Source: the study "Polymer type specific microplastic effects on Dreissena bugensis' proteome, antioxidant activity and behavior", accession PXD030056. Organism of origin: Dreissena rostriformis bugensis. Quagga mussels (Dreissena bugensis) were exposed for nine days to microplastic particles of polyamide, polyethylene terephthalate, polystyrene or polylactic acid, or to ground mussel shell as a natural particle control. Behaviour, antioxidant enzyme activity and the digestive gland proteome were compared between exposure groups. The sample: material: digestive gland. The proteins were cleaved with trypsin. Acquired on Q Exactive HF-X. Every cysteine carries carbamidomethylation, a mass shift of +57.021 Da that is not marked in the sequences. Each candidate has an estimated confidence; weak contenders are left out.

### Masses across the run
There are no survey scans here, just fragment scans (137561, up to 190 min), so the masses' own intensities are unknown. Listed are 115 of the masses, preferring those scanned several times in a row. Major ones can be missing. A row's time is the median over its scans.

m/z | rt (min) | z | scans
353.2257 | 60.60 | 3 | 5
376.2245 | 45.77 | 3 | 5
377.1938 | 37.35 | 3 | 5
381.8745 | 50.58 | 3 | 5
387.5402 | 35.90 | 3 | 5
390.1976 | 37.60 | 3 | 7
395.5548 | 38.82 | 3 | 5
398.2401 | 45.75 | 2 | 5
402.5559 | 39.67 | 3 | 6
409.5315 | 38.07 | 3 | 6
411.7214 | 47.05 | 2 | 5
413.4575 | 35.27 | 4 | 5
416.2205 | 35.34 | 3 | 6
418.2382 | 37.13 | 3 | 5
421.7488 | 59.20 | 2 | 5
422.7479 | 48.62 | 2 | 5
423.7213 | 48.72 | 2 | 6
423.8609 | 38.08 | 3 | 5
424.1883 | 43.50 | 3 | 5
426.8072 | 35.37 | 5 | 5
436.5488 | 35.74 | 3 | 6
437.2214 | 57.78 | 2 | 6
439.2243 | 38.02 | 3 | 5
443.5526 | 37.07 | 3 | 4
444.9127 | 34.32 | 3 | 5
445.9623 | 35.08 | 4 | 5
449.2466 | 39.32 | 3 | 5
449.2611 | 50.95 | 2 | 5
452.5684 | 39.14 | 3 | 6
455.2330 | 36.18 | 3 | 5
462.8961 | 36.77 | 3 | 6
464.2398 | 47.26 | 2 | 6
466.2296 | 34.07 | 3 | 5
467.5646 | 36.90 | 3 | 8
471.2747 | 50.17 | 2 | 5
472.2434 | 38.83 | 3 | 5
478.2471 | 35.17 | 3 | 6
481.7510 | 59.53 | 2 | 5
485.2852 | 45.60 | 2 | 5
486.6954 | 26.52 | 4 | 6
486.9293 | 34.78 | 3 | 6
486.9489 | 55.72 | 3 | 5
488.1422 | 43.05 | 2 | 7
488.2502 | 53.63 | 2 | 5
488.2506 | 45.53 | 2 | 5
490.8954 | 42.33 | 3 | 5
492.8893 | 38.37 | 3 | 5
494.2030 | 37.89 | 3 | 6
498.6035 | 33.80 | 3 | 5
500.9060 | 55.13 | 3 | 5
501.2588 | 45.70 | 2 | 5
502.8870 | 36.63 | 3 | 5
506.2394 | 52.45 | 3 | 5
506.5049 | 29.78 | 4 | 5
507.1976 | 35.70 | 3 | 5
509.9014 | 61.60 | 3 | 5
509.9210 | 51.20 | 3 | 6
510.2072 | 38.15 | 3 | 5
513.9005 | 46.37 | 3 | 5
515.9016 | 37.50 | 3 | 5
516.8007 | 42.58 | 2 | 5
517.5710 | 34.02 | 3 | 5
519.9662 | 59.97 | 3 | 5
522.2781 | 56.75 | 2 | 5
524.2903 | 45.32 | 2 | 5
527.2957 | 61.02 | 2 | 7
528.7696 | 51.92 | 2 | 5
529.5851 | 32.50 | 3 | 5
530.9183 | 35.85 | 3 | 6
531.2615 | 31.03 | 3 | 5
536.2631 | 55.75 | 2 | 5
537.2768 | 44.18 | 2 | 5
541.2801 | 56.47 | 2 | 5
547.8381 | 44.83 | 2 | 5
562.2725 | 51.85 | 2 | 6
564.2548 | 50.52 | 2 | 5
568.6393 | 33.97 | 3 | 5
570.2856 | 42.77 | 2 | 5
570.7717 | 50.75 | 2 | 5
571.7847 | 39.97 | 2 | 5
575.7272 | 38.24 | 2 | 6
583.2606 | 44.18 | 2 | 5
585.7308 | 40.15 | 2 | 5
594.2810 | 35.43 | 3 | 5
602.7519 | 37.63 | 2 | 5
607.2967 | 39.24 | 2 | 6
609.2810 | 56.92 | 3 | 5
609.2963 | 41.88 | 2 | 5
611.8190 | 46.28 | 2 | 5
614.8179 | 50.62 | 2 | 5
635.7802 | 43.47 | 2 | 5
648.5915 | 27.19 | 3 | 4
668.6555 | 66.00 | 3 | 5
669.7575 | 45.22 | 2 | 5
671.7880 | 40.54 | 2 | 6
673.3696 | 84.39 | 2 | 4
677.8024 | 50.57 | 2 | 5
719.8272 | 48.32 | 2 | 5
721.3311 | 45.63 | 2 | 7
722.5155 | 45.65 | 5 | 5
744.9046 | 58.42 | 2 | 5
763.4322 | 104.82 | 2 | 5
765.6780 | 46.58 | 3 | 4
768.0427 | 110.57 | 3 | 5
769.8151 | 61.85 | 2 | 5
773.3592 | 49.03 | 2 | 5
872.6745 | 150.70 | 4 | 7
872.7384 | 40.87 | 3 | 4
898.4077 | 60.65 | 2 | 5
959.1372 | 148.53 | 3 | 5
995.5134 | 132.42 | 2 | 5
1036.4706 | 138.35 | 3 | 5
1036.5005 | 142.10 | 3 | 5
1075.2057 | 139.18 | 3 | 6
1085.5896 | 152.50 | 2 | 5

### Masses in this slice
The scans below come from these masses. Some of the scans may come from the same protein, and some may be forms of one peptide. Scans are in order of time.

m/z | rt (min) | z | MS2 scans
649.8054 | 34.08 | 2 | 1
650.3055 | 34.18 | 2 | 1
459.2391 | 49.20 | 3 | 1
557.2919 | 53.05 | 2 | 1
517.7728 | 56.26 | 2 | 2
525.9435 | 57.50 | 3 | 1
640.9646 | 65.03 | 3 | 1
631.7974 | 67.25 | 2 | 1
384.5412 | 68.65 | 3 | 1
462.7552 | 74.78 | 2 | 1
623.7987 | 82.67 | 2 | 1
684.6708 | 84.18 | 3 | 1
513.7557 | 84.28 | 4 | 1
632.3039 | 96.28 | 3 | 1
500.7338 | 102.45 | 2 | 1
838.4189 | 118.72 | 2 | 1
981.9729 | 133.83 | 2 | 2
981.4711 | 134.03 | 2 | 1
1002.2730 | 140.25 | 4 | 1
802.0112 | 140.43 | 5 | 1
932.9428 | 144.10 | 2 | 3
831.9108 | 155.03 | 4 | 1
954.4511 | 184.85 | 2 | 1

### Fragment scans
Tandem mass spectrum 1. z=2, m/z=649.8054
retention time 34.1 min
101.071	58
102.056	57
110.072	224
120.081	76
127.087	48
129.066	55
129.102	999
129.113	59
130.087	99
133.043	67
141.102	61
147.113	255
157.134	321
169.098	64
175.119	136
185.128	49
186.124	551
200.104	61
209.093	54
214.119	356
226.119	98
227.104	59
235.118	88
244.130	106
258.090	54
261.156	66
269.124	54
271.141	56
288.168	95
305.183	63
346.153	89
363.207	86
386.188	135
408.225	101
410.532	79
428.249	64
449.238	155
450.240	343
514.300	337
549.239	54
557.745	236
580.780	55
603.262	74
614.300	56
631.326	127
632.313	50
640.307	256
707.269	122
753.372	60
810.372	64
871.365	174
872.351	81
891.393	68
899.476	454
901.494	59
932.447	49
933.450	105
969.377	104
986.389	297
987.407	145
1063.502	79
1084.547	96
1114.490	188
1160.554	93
Suggested sequence: AIKDTCSDFNK
Estimated confidence: confident, 99%
Other candidates: none
From: PX domain-containing protein (DPMN_107705, A0A9D4K781, Dreissena polymorpha)
What each peak is: imm. F = 120.081, y1-H2O+ = 129.102, y1-NH3+ = 130.087, imm. C(cam) = 133.043, y1+ = 147.113, a2+ = 157.134, b2+ = 185.128, y2-NH3+ = 244.130, y2+ = 261.156, y3+ = 408.225, b4+ = 428.249, y9-NH3++ = 549.239, y9++ = 557.745, y7+ = 871.365, b8+ = 891.393, y8-NH3+ = 969.377, y8+ = 986.389, y9+ = 1114.490

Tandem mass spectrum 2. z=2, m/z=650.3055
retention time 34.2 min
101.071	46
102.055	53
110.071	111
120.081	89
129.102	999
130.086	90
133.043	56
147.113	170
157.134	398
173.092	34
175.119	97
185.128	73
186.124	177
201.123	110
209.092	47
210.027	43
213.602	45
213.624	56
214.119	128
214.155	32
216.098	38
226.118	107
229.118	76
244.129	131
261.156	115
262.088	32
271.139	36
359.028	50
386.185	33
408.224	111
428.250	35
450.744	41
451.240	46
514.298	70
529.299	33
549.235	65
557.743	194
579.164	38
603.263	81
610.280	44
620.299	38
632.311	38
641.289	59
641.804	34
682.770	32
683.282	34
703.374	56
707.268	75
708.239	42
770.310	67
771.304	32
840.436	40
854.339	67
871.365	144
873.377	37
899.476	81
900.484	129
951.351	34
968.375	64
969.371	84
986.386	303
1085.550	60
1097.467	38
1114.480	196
Suggested sequence: AIKDTCSDFNK at M+1
Estimated confidence: confident, 99%
Other candidates: none
From: PX domain-containing protein (DPMN_107705, A0A9D4K781, Dreissena polymorpha)
What each peak is: imm. F = 120.081, y1-H2O+ = 129.102, y1-NH3+ = 130.086, imm. C(cam) = 133.043, y1+ = 147.113, a2+ = 157.134, b2+ = 185.128, y2-NH3+ = 244.129, y2+ = 261.156, internal TC = 262.088, y3+ = 408.224, b4+ = 428.250, b5+ = 529.299, y9-NH3++ = 549.235, y9++ = 557.743, y5+ = 610.280, parent-NH3++ = 641.289, y6+ = 770.310, y7-NH3+ = 854.339, y7+ = 871.365, b8-H2O+ = 873.377, y8-H2O+ = 968.375, y8-NH3+ = 969.371, y8+ = 986.386, y9-NH3+ = 1097.467, y9+ = 1114.480

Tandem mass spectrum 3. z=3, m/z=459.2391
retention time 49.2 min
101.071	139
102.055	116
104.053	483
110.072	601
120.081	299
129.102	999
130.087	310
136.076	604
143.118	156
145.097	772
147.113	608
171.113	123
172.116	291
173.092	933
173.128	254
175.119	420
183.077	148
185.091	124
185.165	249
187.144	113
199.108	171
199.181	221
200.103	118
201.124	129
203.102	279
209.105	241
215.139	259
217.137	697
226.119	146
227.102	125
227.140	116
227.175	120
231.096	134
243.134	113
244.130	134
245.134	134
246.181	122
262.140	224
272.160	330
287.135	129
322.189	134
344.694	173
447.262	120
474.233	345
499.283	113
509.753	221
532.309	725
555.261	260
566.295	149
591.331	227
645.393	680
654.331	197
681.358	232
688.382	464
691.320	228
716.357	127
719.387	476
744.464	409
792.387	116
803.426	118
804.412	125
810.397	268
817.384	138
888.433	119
Suggested sequence: MLLAHESFGKDK
Estimated confidence: confident, 99%
Other candidates: none
From: PX domain-containing protein (DPMN_107705, A0A9D4K781, Dreissena polymorpha)
What each peak is: imm. E = 102.055, imm. M = 104.053, imm. H = 110.072, imm. F = 120.081, y1-H2O+ = 129.102, y1-NH3+ = 130.087, y1+ = 147.113, a2+ = 217.137, y2-H2O+ = 244.130, b2+ = 245.134, y2+ = 262.140, internal LAH = 322.189, y4+ = 447.262, y8++ = 474.233, y9++ = 509.753, y10++ = 566.295, y6+ = 681.358, y7-H2O+ = 792.387, y7+ = 810.397
Likely interfering peptide: TAVLGASAVK, charge 2, m/z 458.78; its peaks: b2+ = 173.092, y2+ = 246.181, b3+ = 272.160, y6+ = 532.309, y7+ = 645.393, y8+ = 744.464

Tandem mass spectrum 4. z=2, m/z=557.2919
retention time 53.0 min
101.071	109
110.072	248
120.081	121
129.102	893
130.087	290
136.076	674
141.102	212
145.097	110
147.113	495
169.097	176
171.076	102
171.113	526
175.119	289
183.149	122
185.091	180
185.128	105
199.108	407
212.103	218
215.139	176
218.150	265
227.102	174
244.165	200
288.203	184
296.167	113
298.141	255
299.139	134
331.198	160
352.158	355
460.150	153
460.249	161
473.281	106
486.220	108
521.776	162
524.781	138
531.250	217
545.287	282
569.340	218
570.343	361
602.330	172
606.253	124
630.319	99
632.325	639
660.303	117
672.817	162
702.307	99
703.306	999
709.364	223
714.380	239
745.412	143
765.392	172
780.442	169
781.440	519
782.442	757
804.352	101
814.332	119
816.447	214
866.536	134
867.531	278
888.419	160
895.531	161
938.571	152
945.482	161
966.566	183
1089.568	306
Suggested sequence: APEALPSSVDK
Estimated confidence: confident, 99%
Other candidates: none
From: Inorganic pyrophosphatase (DPMN_024284, A0A9D4LPG1, Dreissena polymorpha)
What each peak is: y1-H2O+ = 129.102, y1-NH3+ = 130.087, a2+ = 141.102, y1+ = 147.113, b2+ = 169.097, b3+ = 298.141, y10++ = 521.776, y6+ = 632.325, y7+ = 745.412, y8+ = 816.447, y9+ = 945.482

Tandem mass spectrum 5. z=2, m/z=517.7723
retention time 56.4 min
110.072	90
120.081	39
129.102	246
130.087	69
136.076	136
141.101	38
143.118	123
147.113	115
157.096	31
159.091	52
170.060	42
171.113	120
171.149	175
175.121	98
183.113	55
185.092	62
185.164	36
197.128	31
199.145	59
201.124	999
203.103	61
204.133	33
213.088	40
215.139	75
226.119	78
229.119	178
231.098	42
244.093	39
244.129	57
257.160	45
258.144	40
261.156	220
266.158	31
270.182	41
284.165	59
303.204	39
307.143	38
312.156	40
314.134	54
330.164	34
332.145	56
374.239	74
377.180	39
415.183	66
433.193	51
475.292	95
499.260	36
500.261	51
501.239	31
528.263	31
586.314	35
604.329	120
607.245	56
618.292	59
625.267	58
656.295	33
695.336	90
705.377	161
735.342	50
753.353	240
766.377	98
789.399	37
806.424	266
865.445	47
Suggested sequence: DLTTETINK
Estimated confidence: confident, 98%
Other candidates: none
From: PX domain-containing protein (DPMN_107705, A0A9D4K781, Dreissena polymorpha)
What each peak is: y1-H2O+ = 129.102, y1-NH3+ = 130.087, y1+ = 147.113, internal TT-H2O = 185.092, internal LT-H2O = 197.128, a2+ = 201.124, internal TT = 203.103, internal TE-H2O = 213.088, internal LT = 215.139, b2+ = 229.119, internal TE = 231.098, y2-NH3+ = 244.129, y2+ = 261.156, b3-H2O+ = 312.156, internal TTE-H2O = 314.134, b3+ = 330.164, internal TTE = 332.145, y3+ = 374.239, internal TTET = 433.193, y4+ = 475.292, y5-H2O+ = 586.314, y5+ = 604.329, y6+ = 705.377, y7-NH3+ = 789.399, y7+ = 806.424

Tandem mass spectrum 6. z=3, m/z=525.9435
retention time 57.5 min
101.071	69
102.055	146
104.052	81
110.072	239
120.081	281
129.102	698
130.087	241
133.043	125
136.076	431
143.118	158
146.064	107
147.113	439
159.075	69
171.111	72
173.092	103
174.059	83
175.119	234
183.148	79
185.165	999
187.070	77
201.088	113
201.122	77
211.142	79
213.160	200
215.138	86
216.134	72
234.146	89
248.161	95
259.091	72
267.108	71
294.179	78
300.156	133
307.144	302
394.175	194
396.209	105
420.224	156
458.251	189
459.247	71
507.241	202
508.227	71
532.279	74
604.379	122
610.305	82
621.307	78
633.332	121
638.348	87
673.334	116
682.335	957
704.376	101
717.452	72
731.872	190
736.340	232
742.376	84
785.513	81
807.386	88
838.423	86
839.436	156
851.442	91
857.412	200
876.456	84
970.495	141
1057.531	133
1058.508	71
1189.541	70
Suggested sequence: LVGSGEAIRGEISCK
Estimated confidence: probable, 90%
Other candidates: none
From: Inorganic pyrophosphatase (DPMN_024284, A0A9D4LPG1, Dreissena polymorpha)
What each peak is: imm. E = 102.055, y1-H2O+ = 129.102, y1-NH3+ = 130.087, imm. C(cam) = 133.043, y1+ = 147.113, a2+ = 185.165, b2+ = 213.160, internal GEI = 300.156, y2+ = 307.144, y3+ = 394.175, y11++ = 610.305, y13-H2O++ = 673.334, y13++ = 682.335, y14++ = 731.872

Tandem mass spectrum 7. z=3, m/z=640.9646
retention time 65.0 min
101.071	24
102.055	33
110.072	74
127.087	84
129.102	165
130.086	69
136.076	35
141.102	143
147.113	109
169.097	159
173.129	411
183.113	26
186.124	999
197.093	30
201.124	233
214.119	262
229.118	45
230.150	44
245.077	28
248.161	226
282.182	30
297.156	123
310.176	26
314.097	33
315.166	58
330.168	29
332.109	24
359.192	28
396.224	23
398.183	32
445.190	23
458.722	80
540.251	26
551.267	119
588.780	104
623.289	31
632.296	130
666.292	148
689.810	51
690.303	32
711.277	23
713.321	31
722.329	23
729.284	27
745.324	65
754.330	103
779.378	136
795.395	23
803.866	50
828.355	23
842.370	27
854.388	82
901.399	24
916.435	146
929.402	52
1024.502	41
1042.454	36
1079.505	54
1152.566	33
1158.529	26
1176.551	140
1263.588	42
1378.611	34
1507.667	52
Suggested sequence: NVTVEDSPYHIDSSETK
Estimated confidence: confident, 99%
Other candidates: none
From: Inorganic pyrophosphatase (DPMN_024284, A0A9D4LPG1, Dreissena polymorpha)
What each peak is: imm. E = 102.055, imm. H = 110.072, y1-H2O+ = 129.102, y1-NH3+ = 130.086, imm. Y = 136.076, y1+ = 147.113, internal VT-CO = 173.129, internal VT-H2O = 183.113, a2+ = 186.124, b2-NH3+ = 197.093, internal VT = 201.124, b2+ = 214.119, internal VE = 229.118, y2-H2O+ = 230.150, internal ED = 245.077, y2+ = 248.161, b3-H2O+ = 297.156, internal EDS-H2O = 314.097, b3+ = 315.166, internal TVE = 330.168, internal EDS = 332.109, y3-H2O+ = 359.192, b4-H2O+ = 396.224, internal PYH = 398.183, internal TVED = 445.190, y8++ = 458.722, y9++ = 540.251, y5+ = 551.267, y10++ = 588.780, y11-H2O++ = 623.289, y11++ = 632.296, y6+ = 666.292, y12++ = 689.810, internal PYHIDS = 713.321, y13++ = 754.330, y7+ = 779.378, y14++ = 803.866, b15-H2O++ = 828.355, y15++ = 854.388, y8+ = 916.435, y9+ = 1079.505, y10+ = 1176.551, y11+ = 1263.588, y12+ = 1378.611, y13+ = 1507.667

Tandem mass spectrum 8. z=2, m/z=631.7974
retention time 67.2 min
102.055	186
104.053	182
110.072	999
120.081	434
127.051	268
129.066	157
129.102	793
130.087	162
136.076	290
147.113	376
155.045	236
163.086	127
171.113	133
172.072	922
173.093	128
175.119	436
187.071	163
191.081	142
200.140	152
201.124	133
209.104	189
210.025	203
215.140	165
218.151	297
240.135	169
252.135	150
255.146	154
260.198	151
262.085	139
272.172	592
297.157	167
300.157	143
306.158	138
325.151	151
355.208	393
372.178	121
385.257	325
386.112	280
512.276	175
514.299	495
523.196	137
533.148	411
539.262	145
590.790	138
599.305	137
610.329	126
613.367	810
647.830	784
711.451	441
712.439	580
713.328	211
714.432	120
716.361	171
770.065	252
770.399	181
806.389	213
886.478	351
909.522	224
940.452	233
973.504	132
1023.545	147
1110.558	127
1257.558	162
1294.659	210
Suggested sequence: ECNM(ox)VVEIPR
Estimated confidence: confident, 99%
Other candidates: none
From: Inorganic pyrophosphatase (DPMN_024284, A0A9D4LPG1, Dreissena polymorpha)
What each peak is: a1+ = 102.055, imm. M = 104.053, y1+ = 175.119, y2-NH3+ = 255.146, a2+ = 262.085, y2+ = 272.172, y3+ = 385.257, b3-H2O+ = 386.112, y4+ = 514.299, b4-H2O+ = 533.148, y5+ = 613.367, y6+ = 712.439, y8-CH4SO+ = 909.522

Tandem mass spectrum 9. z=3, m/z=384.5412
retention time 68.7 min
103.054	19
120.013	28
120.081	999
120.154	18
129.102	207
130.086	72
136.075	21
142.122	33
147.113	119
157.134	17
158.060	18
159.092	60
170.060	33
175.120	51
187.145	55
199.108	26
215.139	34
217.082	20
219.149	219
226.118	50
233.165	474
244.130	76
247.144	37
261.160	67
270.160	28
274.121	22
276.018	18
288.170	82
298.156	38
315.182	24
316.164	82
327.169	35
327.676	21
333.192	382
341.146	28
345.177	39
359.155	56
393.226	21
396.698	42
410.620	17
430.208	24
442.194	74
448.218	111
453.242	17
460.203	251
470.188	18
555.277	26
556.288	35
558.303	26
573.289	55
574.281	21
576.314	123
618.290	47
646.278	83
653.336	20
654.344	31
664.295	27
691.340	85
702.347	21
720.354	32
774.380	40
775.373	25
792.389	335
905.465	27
Suggested sequence: VFITDKDWK
Estimated confidence: confident, 99%
Other candidates: none
From: Inorganic pyrophosphatase (DPMN_024284, A0A9D4LPG1, Dreissena polymorpha)
What each peak is: imm. F = 120.081, y1-H2O+ = 129.102, y1-NH3+ = 130.086, y1+ = 147.113, imm. W = 159.092, internal IT-CO = 187.145, internal IT = 215.139, internal TD = 217.082, a2+ = 219.149, internal FI-CO = 233.165, internal DK = 244.130, b2+ = 247.144, internal FI = 261.160, y2-H2O+ = 315.182, y2-NH3+ = 316.164, internal TDK-H2O = 327.169, y2+ = 333.192, internal TDK = 345.177, internal DKD = 359.155, y6++ = 396.698, y3-H2O+ = 430.208, y3+ = 448.218, y7++ = 453.242, internal TDKD = 460.203, y4-H2O+ = 558.303, y5+ = 691.340, y6-H2O+ = 774.380, y6+ = 792.389, y7+ = 905.465

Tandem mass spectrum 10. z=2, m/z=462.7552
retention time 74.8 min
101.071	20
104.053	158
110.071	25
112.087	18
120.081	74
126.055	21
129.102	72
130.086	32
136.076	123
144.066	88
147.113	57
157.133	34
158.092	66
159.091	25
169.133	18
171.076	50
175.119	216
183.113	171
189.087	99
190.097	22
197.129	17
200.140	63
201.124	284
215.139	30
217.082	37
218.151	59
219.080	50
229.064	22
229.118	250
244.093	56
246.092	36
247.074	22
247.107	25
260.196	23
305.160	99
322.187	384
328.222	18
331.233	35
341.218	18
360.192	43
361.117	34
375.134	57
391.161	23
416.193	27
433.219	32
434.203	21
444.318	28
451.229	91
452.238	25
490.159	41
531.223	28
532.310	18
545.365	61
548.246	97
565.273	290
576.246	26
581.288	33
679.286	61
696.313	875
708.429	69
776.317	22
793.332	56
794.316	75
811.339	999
Suggested sequence: DTYTLLAK
Estimated confidence: probable, 90%
Other candidates: none
From: PX domain-containing protein (DPMN_107705, A0A9D4K781, Dreissena polymorpha)
What each peak is: y1-H2O+ = 129.102, y1-NH3+ = 130.086, imm. Y = 136.076, y1+ = 147.113, a2+ = 189.087, y2-H2O+ = 200.140, y2-NH3+ = 201.124, b2+ = 217.082, y2+ = 218.151, y3+ = 331.233, y4+ = 444.318, y5+ = 545.365, y6+ = 708.429

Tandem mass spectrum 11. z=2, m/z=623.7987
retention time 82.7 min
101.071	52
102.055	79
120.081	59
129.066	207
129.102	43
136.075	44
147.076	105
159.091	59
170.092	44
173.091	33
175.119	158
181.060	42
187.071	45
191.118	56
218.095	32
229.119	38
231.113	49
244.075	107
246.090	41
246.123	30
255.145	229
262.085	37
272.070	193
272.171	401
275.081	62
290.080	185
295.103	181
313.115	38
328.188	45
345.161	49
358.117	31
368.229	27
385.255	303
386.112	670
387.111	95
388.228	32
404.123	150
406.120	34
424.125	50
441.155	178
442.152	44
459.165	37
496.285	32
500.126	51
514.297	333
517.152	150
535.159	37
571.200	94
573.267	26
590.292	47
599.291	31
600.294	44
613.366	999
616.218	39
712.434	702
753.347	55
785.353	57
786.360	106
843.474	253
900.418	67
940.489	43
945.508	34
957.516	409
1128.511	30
Against scan 8, this peptide measures about 16.00 Da lighter. Recurring here: scan 8's y1+, y2+, y3+, y4+, y5+ and y6+.
Suggested sequence: ECNMVVEIPR
Estimated confidence: confident, 99%
Other candidates: none
From: Inorganic pyrophosphatase (DPMN_024284, A0A9D4LPG1, Dreissena polymorpha)
What each peak is: a1+ = 102.055, y1+ = 175.119, internal NM-CO = 218.095, internal VE = 229.119, internal NM = 246.090, y2-NH3+ = 255.145, a2+ = 262.085, b2-H2O+ = 272.070, y2+ = 272.171, internal CN = 275.081, b2+ = 290.080, internal VVE = 328.188, internal NMV = 345.161, y3-NH3+ = 368.229, y3+ = 385.255, b3-H2O+ = 386.112, b3+ = 404.123, internal CNM = 406.120, y4-H2O+ = 496.285, y4+ = 514.297, b4-H2O+ = 517.152, b4+ = 535.159, y5+ = 613.366, b5-H2O+ = 616.218, y6+ = 712.434, y7+ = 843.474, y8-NH3+ = 940.489, y8+ = 957.516

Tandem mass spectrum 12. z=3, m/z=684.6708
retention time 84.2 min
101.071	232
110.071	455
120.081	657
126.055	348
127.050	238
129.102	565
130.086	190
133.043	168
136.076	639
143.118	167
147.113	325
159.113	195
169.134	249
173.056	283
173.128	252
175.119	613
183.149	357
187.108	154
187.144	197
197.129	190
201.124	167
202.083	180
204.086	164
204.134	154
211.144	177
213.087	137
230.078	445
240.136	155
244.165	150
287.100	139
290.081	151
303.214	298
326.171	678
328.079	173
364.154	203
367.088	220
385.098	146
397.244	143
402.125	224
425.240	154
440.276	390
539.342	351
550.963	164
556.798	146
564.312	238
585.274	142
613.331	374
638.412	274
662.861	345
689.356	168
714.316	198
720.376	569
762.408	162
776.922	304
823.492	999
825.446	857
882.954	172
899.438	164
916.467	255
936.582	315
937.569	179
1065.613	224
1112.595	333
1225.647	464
Suggested sequence: GDNDPLDVCEIGQVVHKR at M+1
Estimated confidence: confident, 99%
Other candidates: none
From: Inorganic pyrophosphatase (DPMN_024284, A0A9D4LPG1, Dreissena polymorpha)
What each peak is: imm. Q = 101.071, imm. H = 110.071, imm. C(cam) = 133.043, b2+ = 173.056, y1+ = 175.119, internal PL-CO = 183.149, internal DN-CO = 202.083, internal PL = 211.144, internal DP = 213.087, internal DN = 230.078, b3+ = 287.100, internal CE = 290.081, y2+ = 303.214, internal DPL = 326.171, b4-NH3+ = 385.098, b4+ = 402.125, internal PLDV = 425.240, y3+ = 440.276, y4+ = 539.342, internal PLDVC = 585.274, y10++ = 613.331, y5+ = 638.412, y11++ = 662.861, internal PLDVCE = 714.316, y12++ = 720.376, y13++ = 776.922, y7+ = 823.492, y14++ = 825.446, y15++ = 882.954, y8+ = 936.582, y9+ = 1065.613, y10+ = 1225.647

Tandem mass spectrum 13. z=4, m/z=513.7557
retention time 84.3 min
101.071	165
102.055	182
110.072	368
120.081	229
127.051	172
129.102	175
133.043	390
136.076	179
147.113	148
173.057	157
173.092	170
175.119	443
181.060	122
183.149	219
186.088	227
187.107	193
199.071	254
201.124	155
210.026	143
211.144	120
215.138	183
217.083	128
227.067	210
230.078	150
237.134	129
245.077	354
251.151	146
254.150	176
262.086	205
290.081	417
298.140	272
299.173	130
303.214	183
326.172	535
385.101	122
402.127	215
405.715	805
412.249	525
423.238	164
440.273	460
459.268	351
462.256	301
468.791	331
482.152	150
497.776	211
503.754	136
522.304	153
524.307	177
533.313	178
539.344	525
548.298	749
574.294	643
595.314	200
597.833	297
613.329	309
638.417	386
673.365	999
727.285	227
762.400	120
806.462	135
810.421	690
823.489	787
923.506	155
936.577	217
Suggested sequence: GDNDPLDVCEIGQVVHKR at M+1
Estimated confidence: confident, 99%
Other candidates: none
From: Inorganic pyrophosphatase (DPMN_024284, A0A9D4LPG1, Dreissena polymorpha)
What each peak is: imm. Q = 101.071, imm. E = 102.055, imm. H = 110.072, imm. C(cam) = 133.043, b2+ = 173.057, y1+ = 175.119, internal IGQ = 299.173, y2+ = 303.214, internal DPL = 326.172, b4-NH3+ = 385.101, b4+ = 402.127, y7++ = 412.249, y3+ = 440.273, y8++ = 468.791, b5-NH3+ = 482.152, y9-H2O++ = 524.307, y9++ = 533.313, y4+ = 539.344, y10++ = 613.329, y5+ = 638.417, b7+ = 727.285, y7-NH3+ = 806.462, y7+ = 823.489, y8+ = 936.577

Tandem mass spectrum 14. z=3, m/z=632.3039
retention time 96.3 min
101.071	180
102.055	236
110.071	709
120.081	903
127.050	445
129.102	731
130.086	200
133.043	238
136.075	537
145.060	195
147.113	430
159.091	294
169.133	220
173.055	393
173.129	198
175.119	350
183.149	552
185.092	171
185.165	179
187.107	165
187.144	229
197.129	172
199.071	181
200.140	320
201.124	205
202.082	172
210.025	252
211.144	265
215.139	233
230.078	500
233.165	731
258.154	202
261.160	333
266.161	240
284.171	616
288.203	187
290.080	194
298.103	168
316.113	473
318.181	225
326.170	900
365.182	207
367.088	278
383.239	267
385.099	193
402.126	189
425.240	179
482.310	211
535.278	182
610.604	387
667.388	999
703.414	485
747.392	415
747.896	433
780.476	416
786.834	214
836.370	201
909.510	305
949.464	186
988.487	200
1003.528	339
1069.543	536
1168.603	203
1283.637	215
Suggested sequence: GDNDPLDVCEIGQVVHK
Estimated confidence: confident, 99%
Other candidates: none
From: Inorganic pyrophosphatase (DPMN_024284, A0A9D4LPG1, Dreissena polymorpha)
What each peak is: imm. Q = 101.071, imm. E = 102.055, imm. H = 110.071, y1-H2O+ = 129.102, y1-NH3+ = 130.086, imm. C(cam) = 133.043, a2+ = 145.060, y1+ = 147.113, b2+ = 173.055, y2-H2O+ = 266.161, y2+ = 284.171, internal DPL = 326.170, y3+ = 383.239, b4-NH3+ = 385.099, b4+ = 402.126, internal PLDV = 425.240, y4+ = 482.310, y9++ = 535.278, y6+ = 667.388, y13++ = 747.392, y13++ isotope = 747.896, y7+ = 780.476, y8+ = 909.510, y9+ = 1069.543, y10+ = 1168.603, y11+ = 1283.637

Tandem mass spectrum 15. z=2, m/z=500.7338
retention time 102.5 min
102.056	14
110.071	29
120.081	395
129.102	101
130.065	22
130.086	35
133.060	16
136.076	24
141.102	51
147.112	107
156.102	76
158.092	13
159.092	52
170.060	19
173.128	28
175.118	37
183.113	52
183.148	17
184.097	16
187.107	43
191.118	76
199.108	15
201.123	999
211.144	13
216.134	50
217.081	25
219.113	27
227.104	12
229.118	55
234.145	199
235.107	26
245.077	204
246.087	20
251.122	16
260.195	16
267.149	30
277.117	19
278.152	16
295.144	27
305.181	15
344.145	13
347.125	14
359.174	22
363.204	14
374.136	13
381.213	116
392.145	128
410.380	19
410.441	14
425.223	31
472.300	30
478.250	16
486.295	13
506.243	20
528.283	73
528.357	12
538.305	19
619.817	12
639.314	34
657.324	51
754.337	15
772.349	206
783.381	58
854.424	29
Suggested sequence: DIDEFFSK
Estimated confidence: confident, 99%
Other candidates: none
From: PX domain-containing protein (DPMN_107705, A0A9D4K781, Dreissena polymorpha)
What each peak is: imm. E = 102.056, imm. F = 120.081, y1-H2O+ = 129.102, y1-NH3+ = 130.086, y1+ = 147.112, a2+ = 201.123, y2-H2O+ = 216.134, internal DE-CO = 217.081, b2+ = 229.118, y2+ = 234.145, internal FS = 235.107, internal DE = 245.077, internal FF-CO = 267.149, internal EF = 277.117, internal FF = 295.144, b3+ = 344.145, y3-H2O+ = 363.204, internal DEF-H2O = 374.136, y3+ = 381.213, internal DEF = 392.145, y4+ = 528.283, y5-H2O+ = 639.314, y5+ = 657.324, y6-H2O+ = 754.337, y6+ = 772.349

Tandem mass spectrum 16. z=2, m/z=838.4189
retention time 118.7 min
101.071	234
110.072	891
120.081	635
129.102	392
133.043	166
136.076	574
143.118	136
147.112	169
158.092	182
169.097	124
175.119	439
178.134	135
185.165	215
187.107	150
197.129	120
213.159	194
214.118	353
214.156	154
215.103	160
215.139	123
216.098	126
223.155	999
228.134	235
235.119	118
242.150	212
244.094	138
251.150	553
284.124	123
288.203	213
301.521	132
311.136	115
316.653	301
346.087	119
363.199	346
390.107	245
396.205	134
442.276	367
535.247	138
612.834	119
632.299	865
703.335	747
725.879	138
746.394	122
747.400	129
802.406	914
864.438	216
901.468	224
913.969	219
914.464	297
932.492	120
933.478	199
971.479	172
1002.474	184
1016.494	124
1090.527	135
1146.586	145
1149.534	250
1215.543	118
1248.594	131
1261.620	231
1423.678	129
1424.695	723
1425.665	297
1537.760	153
Suggested sequence: none found
Seems to contain ions of: VIAGDQLGCYFCNDVVAPGDSTR, charge 3, m/z 838.71; its peaks: y1+ = 175.119, b2+ = 213.159, y3+ = 363.199, y5+ = 535.247, y6+ = 632.299, y7+ = 703.335, y8+ = 802.406, y9+ = 901.468, y10+ = 1016.494

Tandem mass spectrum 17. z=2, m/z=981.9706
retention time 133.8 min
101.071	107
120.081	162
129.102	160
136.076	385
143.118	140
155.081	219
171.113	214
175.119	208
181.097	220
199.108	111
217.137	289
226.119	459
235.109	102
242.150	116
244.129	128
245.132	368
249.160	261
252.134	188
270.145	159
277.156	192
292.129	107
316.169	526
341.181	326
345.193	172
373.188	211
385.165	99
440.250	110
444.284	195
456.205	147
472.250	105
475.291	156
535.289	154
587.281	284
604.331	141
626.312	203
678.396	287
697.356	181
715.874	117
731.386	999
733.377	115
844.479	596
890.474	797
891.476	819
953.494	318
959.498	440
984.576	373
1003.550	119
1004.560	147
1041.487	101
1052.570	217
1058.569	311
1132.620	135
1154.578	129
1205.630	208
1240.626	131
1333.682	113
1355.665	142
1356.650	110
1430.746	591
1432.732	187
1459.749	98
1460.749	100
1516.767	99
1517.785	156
Suggested sequence: MLAYQDGMVSYVESQIK at M+1
Estimated confidence: confident, 98%
Other candidates: none
From: PX domain-containing protein (DPMN_107705, A0A9D4K781, Dreissena polymorpha)
What each peak is: imm. Q = 101.071, y1-H2O+ = 129.102, imm. Y = 136.076, a2+ = 217.137, b2+ = 245.132, b3+ = 316.169, y4+ = 475.291, y5+ = 604.331, y8+ = 953.494, y9+ = 1052.570, y11+ = 1240.626, y12+ = 1355.665

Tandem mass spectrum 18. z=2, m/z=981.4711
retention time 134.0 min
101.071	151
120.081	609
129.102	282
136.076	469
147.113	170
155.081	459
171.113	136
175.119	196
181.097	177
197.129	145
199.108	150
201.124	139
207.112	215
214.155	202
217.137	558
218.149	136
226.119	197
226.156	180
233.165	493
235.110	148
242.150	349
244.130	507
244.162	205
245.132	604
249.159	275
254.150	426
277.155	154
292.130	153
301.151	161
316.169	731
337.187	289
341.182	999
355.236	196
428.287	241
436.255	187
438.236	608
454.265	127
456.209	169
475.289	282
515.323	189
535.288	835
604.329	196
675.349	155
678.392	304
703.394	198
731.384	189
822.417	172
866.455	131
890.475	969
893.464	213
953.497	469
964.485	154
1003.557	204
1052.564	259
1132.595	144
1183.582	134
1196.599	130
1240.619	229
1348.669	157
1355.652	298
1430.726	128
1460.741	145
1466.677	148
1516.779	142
Suggested sequence: MLAYQDGMVSYVESQIK
Estimated confidence: confident, 99%
Other candidates: none
From: PX domain-containing protein (DPMN_107705, A0A9D4K781, Dreissena polymorpha)
What each peak is: imm. Q = 101.071, y1-H2O+ = 129.102, imm. Y = 136.076, y1+ = 147.113, a2+ = 217.137, b2+ = 245.132, b3+ = 316.169, y4+ = 475.289, y5+ = 604.329, y6+ = 703.394, y7+ = 866.455, y8+ = 953.497, y9+ = 1052.564, y10+ = 1183.582, y11+ = 1240.619, y12+ = 1355.652, y13-NH3+ = 1466.677

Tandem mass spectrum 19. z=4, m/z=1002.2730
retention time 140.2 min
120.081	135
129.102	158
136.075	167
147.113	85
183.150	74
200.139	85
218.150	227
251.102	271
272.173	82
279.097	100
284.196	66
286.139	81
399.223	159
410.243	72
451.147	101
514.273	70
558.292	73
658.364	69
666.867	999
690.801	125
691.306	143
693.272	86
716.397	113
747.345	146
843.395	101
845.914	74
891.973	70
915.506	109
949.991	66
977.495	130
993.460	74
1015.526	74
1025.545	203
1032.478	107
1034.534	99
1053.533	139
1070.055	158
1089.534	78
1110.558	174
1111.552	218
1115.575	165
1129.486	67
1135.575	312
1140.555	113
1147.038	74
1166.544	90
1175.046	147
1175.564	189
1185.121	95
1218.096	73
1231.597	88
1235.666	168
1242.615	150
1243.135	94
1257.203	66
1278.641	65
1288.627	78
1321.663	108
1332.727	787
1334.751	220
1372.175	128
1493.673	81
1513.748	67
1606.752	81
Suggested sequence: DYGDVE(me)WLHHNIITQNNIDGIIVPPLPNRPEVDAK
Estimated confidence: likely, 75%
Other candidates: DYGD(me)VEWLHHNIITQNNIDGIIVPPLPNRPEVDAK - unlikely, 10%
From: PX domain-containing protein (DPMN_107705, A0A9D4K781, Dreissena polymorpha)
What each peak is (best match): y1-H2O+ = 129.102, imm. Y = 136.075, y1+ = 147.113, y2-H2O+ = 200.139, y2+ = 218.150, a2+ = 251.102, b2+ = 279.097, internal GII = 284.196, internal IDG = 286.139, internal IDGI = 399.223, b4+ = 451.147, y12-NH3++ = 658.364, y12++ = 666.867, b11++ = 690.801, b11++ isotope = 691.306, b6+ = 693.272, y13++ = 716.397, b12++ = 747.345, y17++ = 915.506, y9+ = 1025.545, b17++ = 1032.478, b9+ = 1129.486, b20-NH3++ = 1166.544, b20++ = 1175.046, b21++ = 1231.597, y11+ = 1235.666, y23++ = 1257.203, y12+ = 1332.727, b12+ = 1493.673, b13+ = 1606.752

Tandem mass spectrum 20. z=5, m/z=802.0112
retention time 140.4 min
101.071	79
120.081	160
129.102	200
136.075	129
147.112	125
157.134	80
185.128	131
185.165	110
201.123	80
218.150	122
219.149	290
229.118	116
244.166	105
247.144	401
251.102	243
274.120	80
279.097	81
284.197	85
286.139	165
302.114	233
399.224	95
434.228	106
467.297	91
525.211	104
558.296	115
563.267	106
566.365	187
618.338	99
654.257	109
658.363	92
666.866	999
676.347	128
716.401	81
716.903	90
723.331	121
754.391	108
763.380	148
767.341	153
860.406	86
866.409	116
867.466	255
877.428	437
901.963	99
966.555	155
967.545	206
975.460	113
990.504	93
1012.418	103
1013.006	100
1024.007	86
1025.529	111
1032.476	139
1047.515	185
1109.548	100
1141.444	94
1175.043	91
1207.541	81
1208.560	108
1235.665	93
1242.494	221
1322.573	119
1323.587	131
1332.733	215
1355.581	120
Suggested sequence: not identified

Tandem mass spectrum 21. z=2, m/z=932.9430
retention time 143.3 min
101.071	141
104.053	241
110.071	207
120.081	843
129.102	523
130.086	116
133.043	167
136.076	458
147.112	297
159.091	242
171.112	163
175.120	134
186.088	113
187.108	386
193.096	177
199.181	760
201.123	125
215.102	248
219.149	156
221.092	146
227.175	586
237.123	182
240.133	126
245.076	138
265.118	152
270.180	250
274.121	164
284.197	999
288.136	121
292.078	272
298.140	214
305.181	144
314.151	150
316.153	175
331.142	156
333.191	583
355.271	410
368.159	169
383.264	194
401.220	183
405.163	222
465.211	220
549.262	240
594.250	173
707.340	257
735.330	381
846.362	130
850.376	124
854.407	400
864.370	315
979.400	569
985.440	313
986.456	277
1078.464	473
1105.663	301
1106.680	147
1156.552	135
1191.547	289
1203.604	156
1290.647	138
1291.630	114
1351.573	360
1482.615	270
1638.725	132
Suggested sequence: ILGVMCLVDEGETDWK
Estimated confidence: confident, 99%
Other candidates: none
From: Inorganic pyrophosphatase (DPMN_024284, A0A9D4LPG1, Dreissena polymorpha)
What each peak is: imm. M = 104.053, y1-H2O+ = 129.102, y1-NH3+ = 130.086, imm. C(cam) = 133.043, y1+ = 147.112, imm. W = 159.091, internal LG = 171.112, internal VD-CO = 187.108, a2+ = 199.181, internal VD = 215.102, b2+ = 227.175, internal DE = 245.076, internal LGV = 270.180, internal CL = 274.121, b3+ = 284.197, internal GVM = 288.136, internal MC = 292.078, y2+ = 333.191, a4+ = 355.271, b4+ = 383.264, internal LGVM = 401.220, internal MCL = 405.163, y4+ = 549.262, y6+ = 735.330, y7-H2O+ = 846.362, y7+ = 864.370, y8+ = 979.400, y9+ = 1078.464, y10+ = 1191.547, y11+ = 1351.573, y12+ = 1482.615, y14+ = 1638.725

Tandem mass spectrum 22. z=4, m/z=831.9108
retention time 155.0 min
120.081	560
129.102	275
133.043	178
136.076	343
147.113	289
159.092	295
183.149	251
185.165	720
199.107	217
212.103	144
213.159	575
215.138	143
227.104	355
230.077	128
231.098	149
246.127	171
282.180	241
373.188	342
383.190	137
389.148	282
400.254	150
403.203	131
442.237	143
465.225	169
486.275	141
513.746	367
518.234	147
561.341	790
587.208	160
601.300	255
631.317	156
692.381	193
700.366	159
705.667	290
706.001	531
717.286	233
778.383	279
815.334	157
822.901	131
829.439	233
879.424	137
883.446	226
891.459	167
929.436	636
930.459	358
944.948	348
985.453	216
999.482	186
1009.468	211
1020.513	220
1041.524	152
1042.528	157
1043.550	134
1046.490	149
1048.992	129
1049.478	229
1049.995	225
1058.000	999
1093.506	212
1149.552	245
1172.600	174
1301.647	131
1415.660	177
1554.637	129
Suggested sequence: VICIDVNDPLAP(ox)ELNDIDDVEKHMPGFIK at M+2
Estimated confidence: possible, 60%
Other candidates: VICIDVNDP(ox)LAPELNDIDDVEKHMPGFIK at M+2 - unlikely, 30%
From: Inorganic pyrophosphatase (DPMN_024284, A0A9D4LPG1, Dreissena polymorpha)
What each peak is (best match): imm. F = 120.081, y1-H2O+ = 129.102, imm. C(cam) = 133.043, y1+ = 147.113, a2+ = 185.165, b2+ = 213.159, internal PLA = 282.180, b3+ = 373.188, internal CID = 389.148, b4+ = 486.275, y5+ = 561.341, b5+ = 601.300, y6+ = 692.381, b6+ = 700.366, y7+ = 829.439, y15++ = 879.424, b8+ = 929.436, b9-NH3+ = 1009.468

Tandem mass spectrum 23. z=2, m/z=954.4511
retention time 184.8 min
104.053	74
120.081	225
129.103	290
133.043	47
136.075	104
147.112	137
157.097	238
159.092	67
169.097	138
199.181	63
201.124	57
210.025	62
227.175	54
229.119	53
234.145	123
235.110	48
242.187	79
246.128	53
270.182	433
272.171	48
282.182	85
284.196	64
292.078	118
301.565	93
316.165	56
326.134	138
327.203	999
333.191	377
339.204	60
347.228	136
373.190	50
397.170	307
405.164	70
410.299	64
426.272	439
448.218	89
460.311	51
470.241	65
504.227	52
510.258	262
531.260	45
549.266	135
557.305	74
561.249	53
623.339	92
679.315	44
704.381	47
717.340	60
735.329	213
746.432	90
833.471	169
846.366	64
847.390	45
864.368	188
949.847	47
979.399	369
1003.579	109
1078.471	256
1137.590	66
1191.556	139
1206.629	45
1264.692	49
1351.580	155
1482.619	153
Compared with scan 21, this peptide measures about 43.02 Da heavier. Recurring here: that scan's y4+, y6+, y7+, y8+, y9+, y10+, y11+ and y12+. Moved by the same mass: that scan's b4+ to 426.272.
Suggested sequence: (carb)-ILGVMCLVDEGETDWK
Estimated confidence: probable, 90%
Other candidates: none
From: Inorganic pyrophosphatase (DPMN_024284, A0A9D4LPG1, Dreissena polymorpha)
What each peak is: imm. M = 104.053, a1+ = 129.103, imm. C(cam) = 133.043, y1+ = 147.112, b1+ = 157.097, imm. W = 159.092, a2+ = 242.187, b2+ = 270.182, internal MC = 292.078, y2-NH3+ = 316.165, b3+ = 327.203, y2+ = 333.191, internal CLV = 373.190, internal MCL = 405.164, b4+ = 426.272, y3+ = 448.218, internal VMCL = 504.227, y4-H2O+ = 531.260, y4+ = 549.266, b5+ = 557.305, b6+ = 717.340, y6+ = 735.329, y7-H2O+ = 846.366, y7+ = 864.368, y8+ = 979.399, y9+ = 1078.471, y10+ = 1191.556, y11+ = 1351.580, y12+ = 1482.619

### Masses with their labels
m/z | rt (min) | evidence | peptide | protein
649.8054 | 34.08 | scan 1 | AIKDTCSDFNK | PX domain-containing protein (A0A9D4K781)
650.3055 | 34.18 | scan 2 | AIKDTCSDFNK at M+1 | PX domain-containing protein (A0A9D4K781)
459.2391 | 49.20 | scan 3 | MLLAHESFGKDK | PX domain-containing protein (A0A9D4K781)
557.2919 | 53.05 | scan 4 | APEALPSSVDK | Inorganic pyrophosphatase (A0A9D4LPG1)
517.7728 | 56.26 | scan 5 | DLTTETINK | PX domain-containing protein (A0A9D4K781)
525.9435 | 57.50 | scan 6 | LVGSGEAIRGEISCK | Inorganic pyrophosphatase (A0A9D4LPG1)
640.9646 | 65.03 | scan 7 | NVTVEDSPYHIDSSETK | Inorganic pyrophosphatase (A0A9D4LPG1)
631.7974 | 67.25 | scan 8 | ECNM(ox)VVEIPR | Inorganic pyrophosphatase (A0A9D4LPG1)
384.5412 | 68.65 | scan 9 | VFITDKDWK | Inorganic pyrophosphatase (A0A9D4LPG1)
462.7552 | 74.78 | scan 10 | DTYTLLAK | PX domain-containing protein (A0A9D4K781)
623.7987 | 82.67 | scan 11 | ECNMVVEIPR | Inorganic pyrophosphatase (A0A9D4LPG1)
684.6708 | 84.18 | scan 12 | GDNDPLDVCEIGQVVHKR at M+1 | Inorganic pyrophosphatase (A0A9D4LPG1)
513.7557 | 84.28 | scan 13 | GDNDPLDVCEIGQVVHKR at M+1 | Inorganic pyrophosphatase (A0A9D4LPG1)
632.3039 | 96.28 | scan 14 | GDNDPLDVCEIGQVVHK | Inorganic pyrophosphatase (A0A9D4LPG1)
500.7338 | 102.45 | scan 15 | DIDEFFSK | PX domain-containing protein (A0A9D4K781)
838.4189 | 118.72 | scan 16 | unlabelled | -
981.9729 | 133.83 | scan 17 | MLAYQDGMVSYVESQIK at M+1 | PX domain-containing protein (A0A9D4K781)
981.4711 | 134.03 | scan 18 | MLAYQDGMVSYVESQIK | PX domain-containing protein (A0A9D4K781)
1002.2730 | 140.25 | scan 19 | DYGDVE(me)WLHHNIITQNNIDGIIVPPLPNRPEVDAK (site uncertain) | PX domain-containing protein (A0A9D4K781)
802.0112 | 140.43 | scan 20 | unlabelled | -
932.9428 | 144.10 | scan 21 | ILGVMCLVDEGETDWK | Inorganic pyrophosphatase (A0A9D4LPG1)
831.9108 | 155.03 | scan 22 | VICIDVNDPLAP(ox)ELNDIDDVEKHMPGFIK at M+2 (site uncertain) | Inorganic pyrophosphatase (A0A9D4LPG1)
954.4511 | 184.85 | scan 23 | (carb)-ILGVMCLVDEGETDWK | Inorganic pyrophosphatase (A0A9D4LPG1)

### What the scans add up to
- Scans 1, 2, 3, 5, 10, 15, 17, 18 and 19: 7 peptides of PX domain-containing protein (DPMN_107705, A0A9D4K781, Dreissena polymorpha). These scans cover residues 71-105, 140-151, 190-197, 208-218, 245-253, 368-384 and 388-395 of its 405 residues.
- Scans 4, 6, 7, 8, 9, 11, 12, 13, 14, 21, 22 and 23: 9 peptides of Inorganic pyrophosphatase (DPMN_024284, A0A9D4LPG1, Dreissena polymorpha). These scans cover residues 18-26, 44-53, 116-133, 141-185, 231-262 and 273-283 of its 292 residues.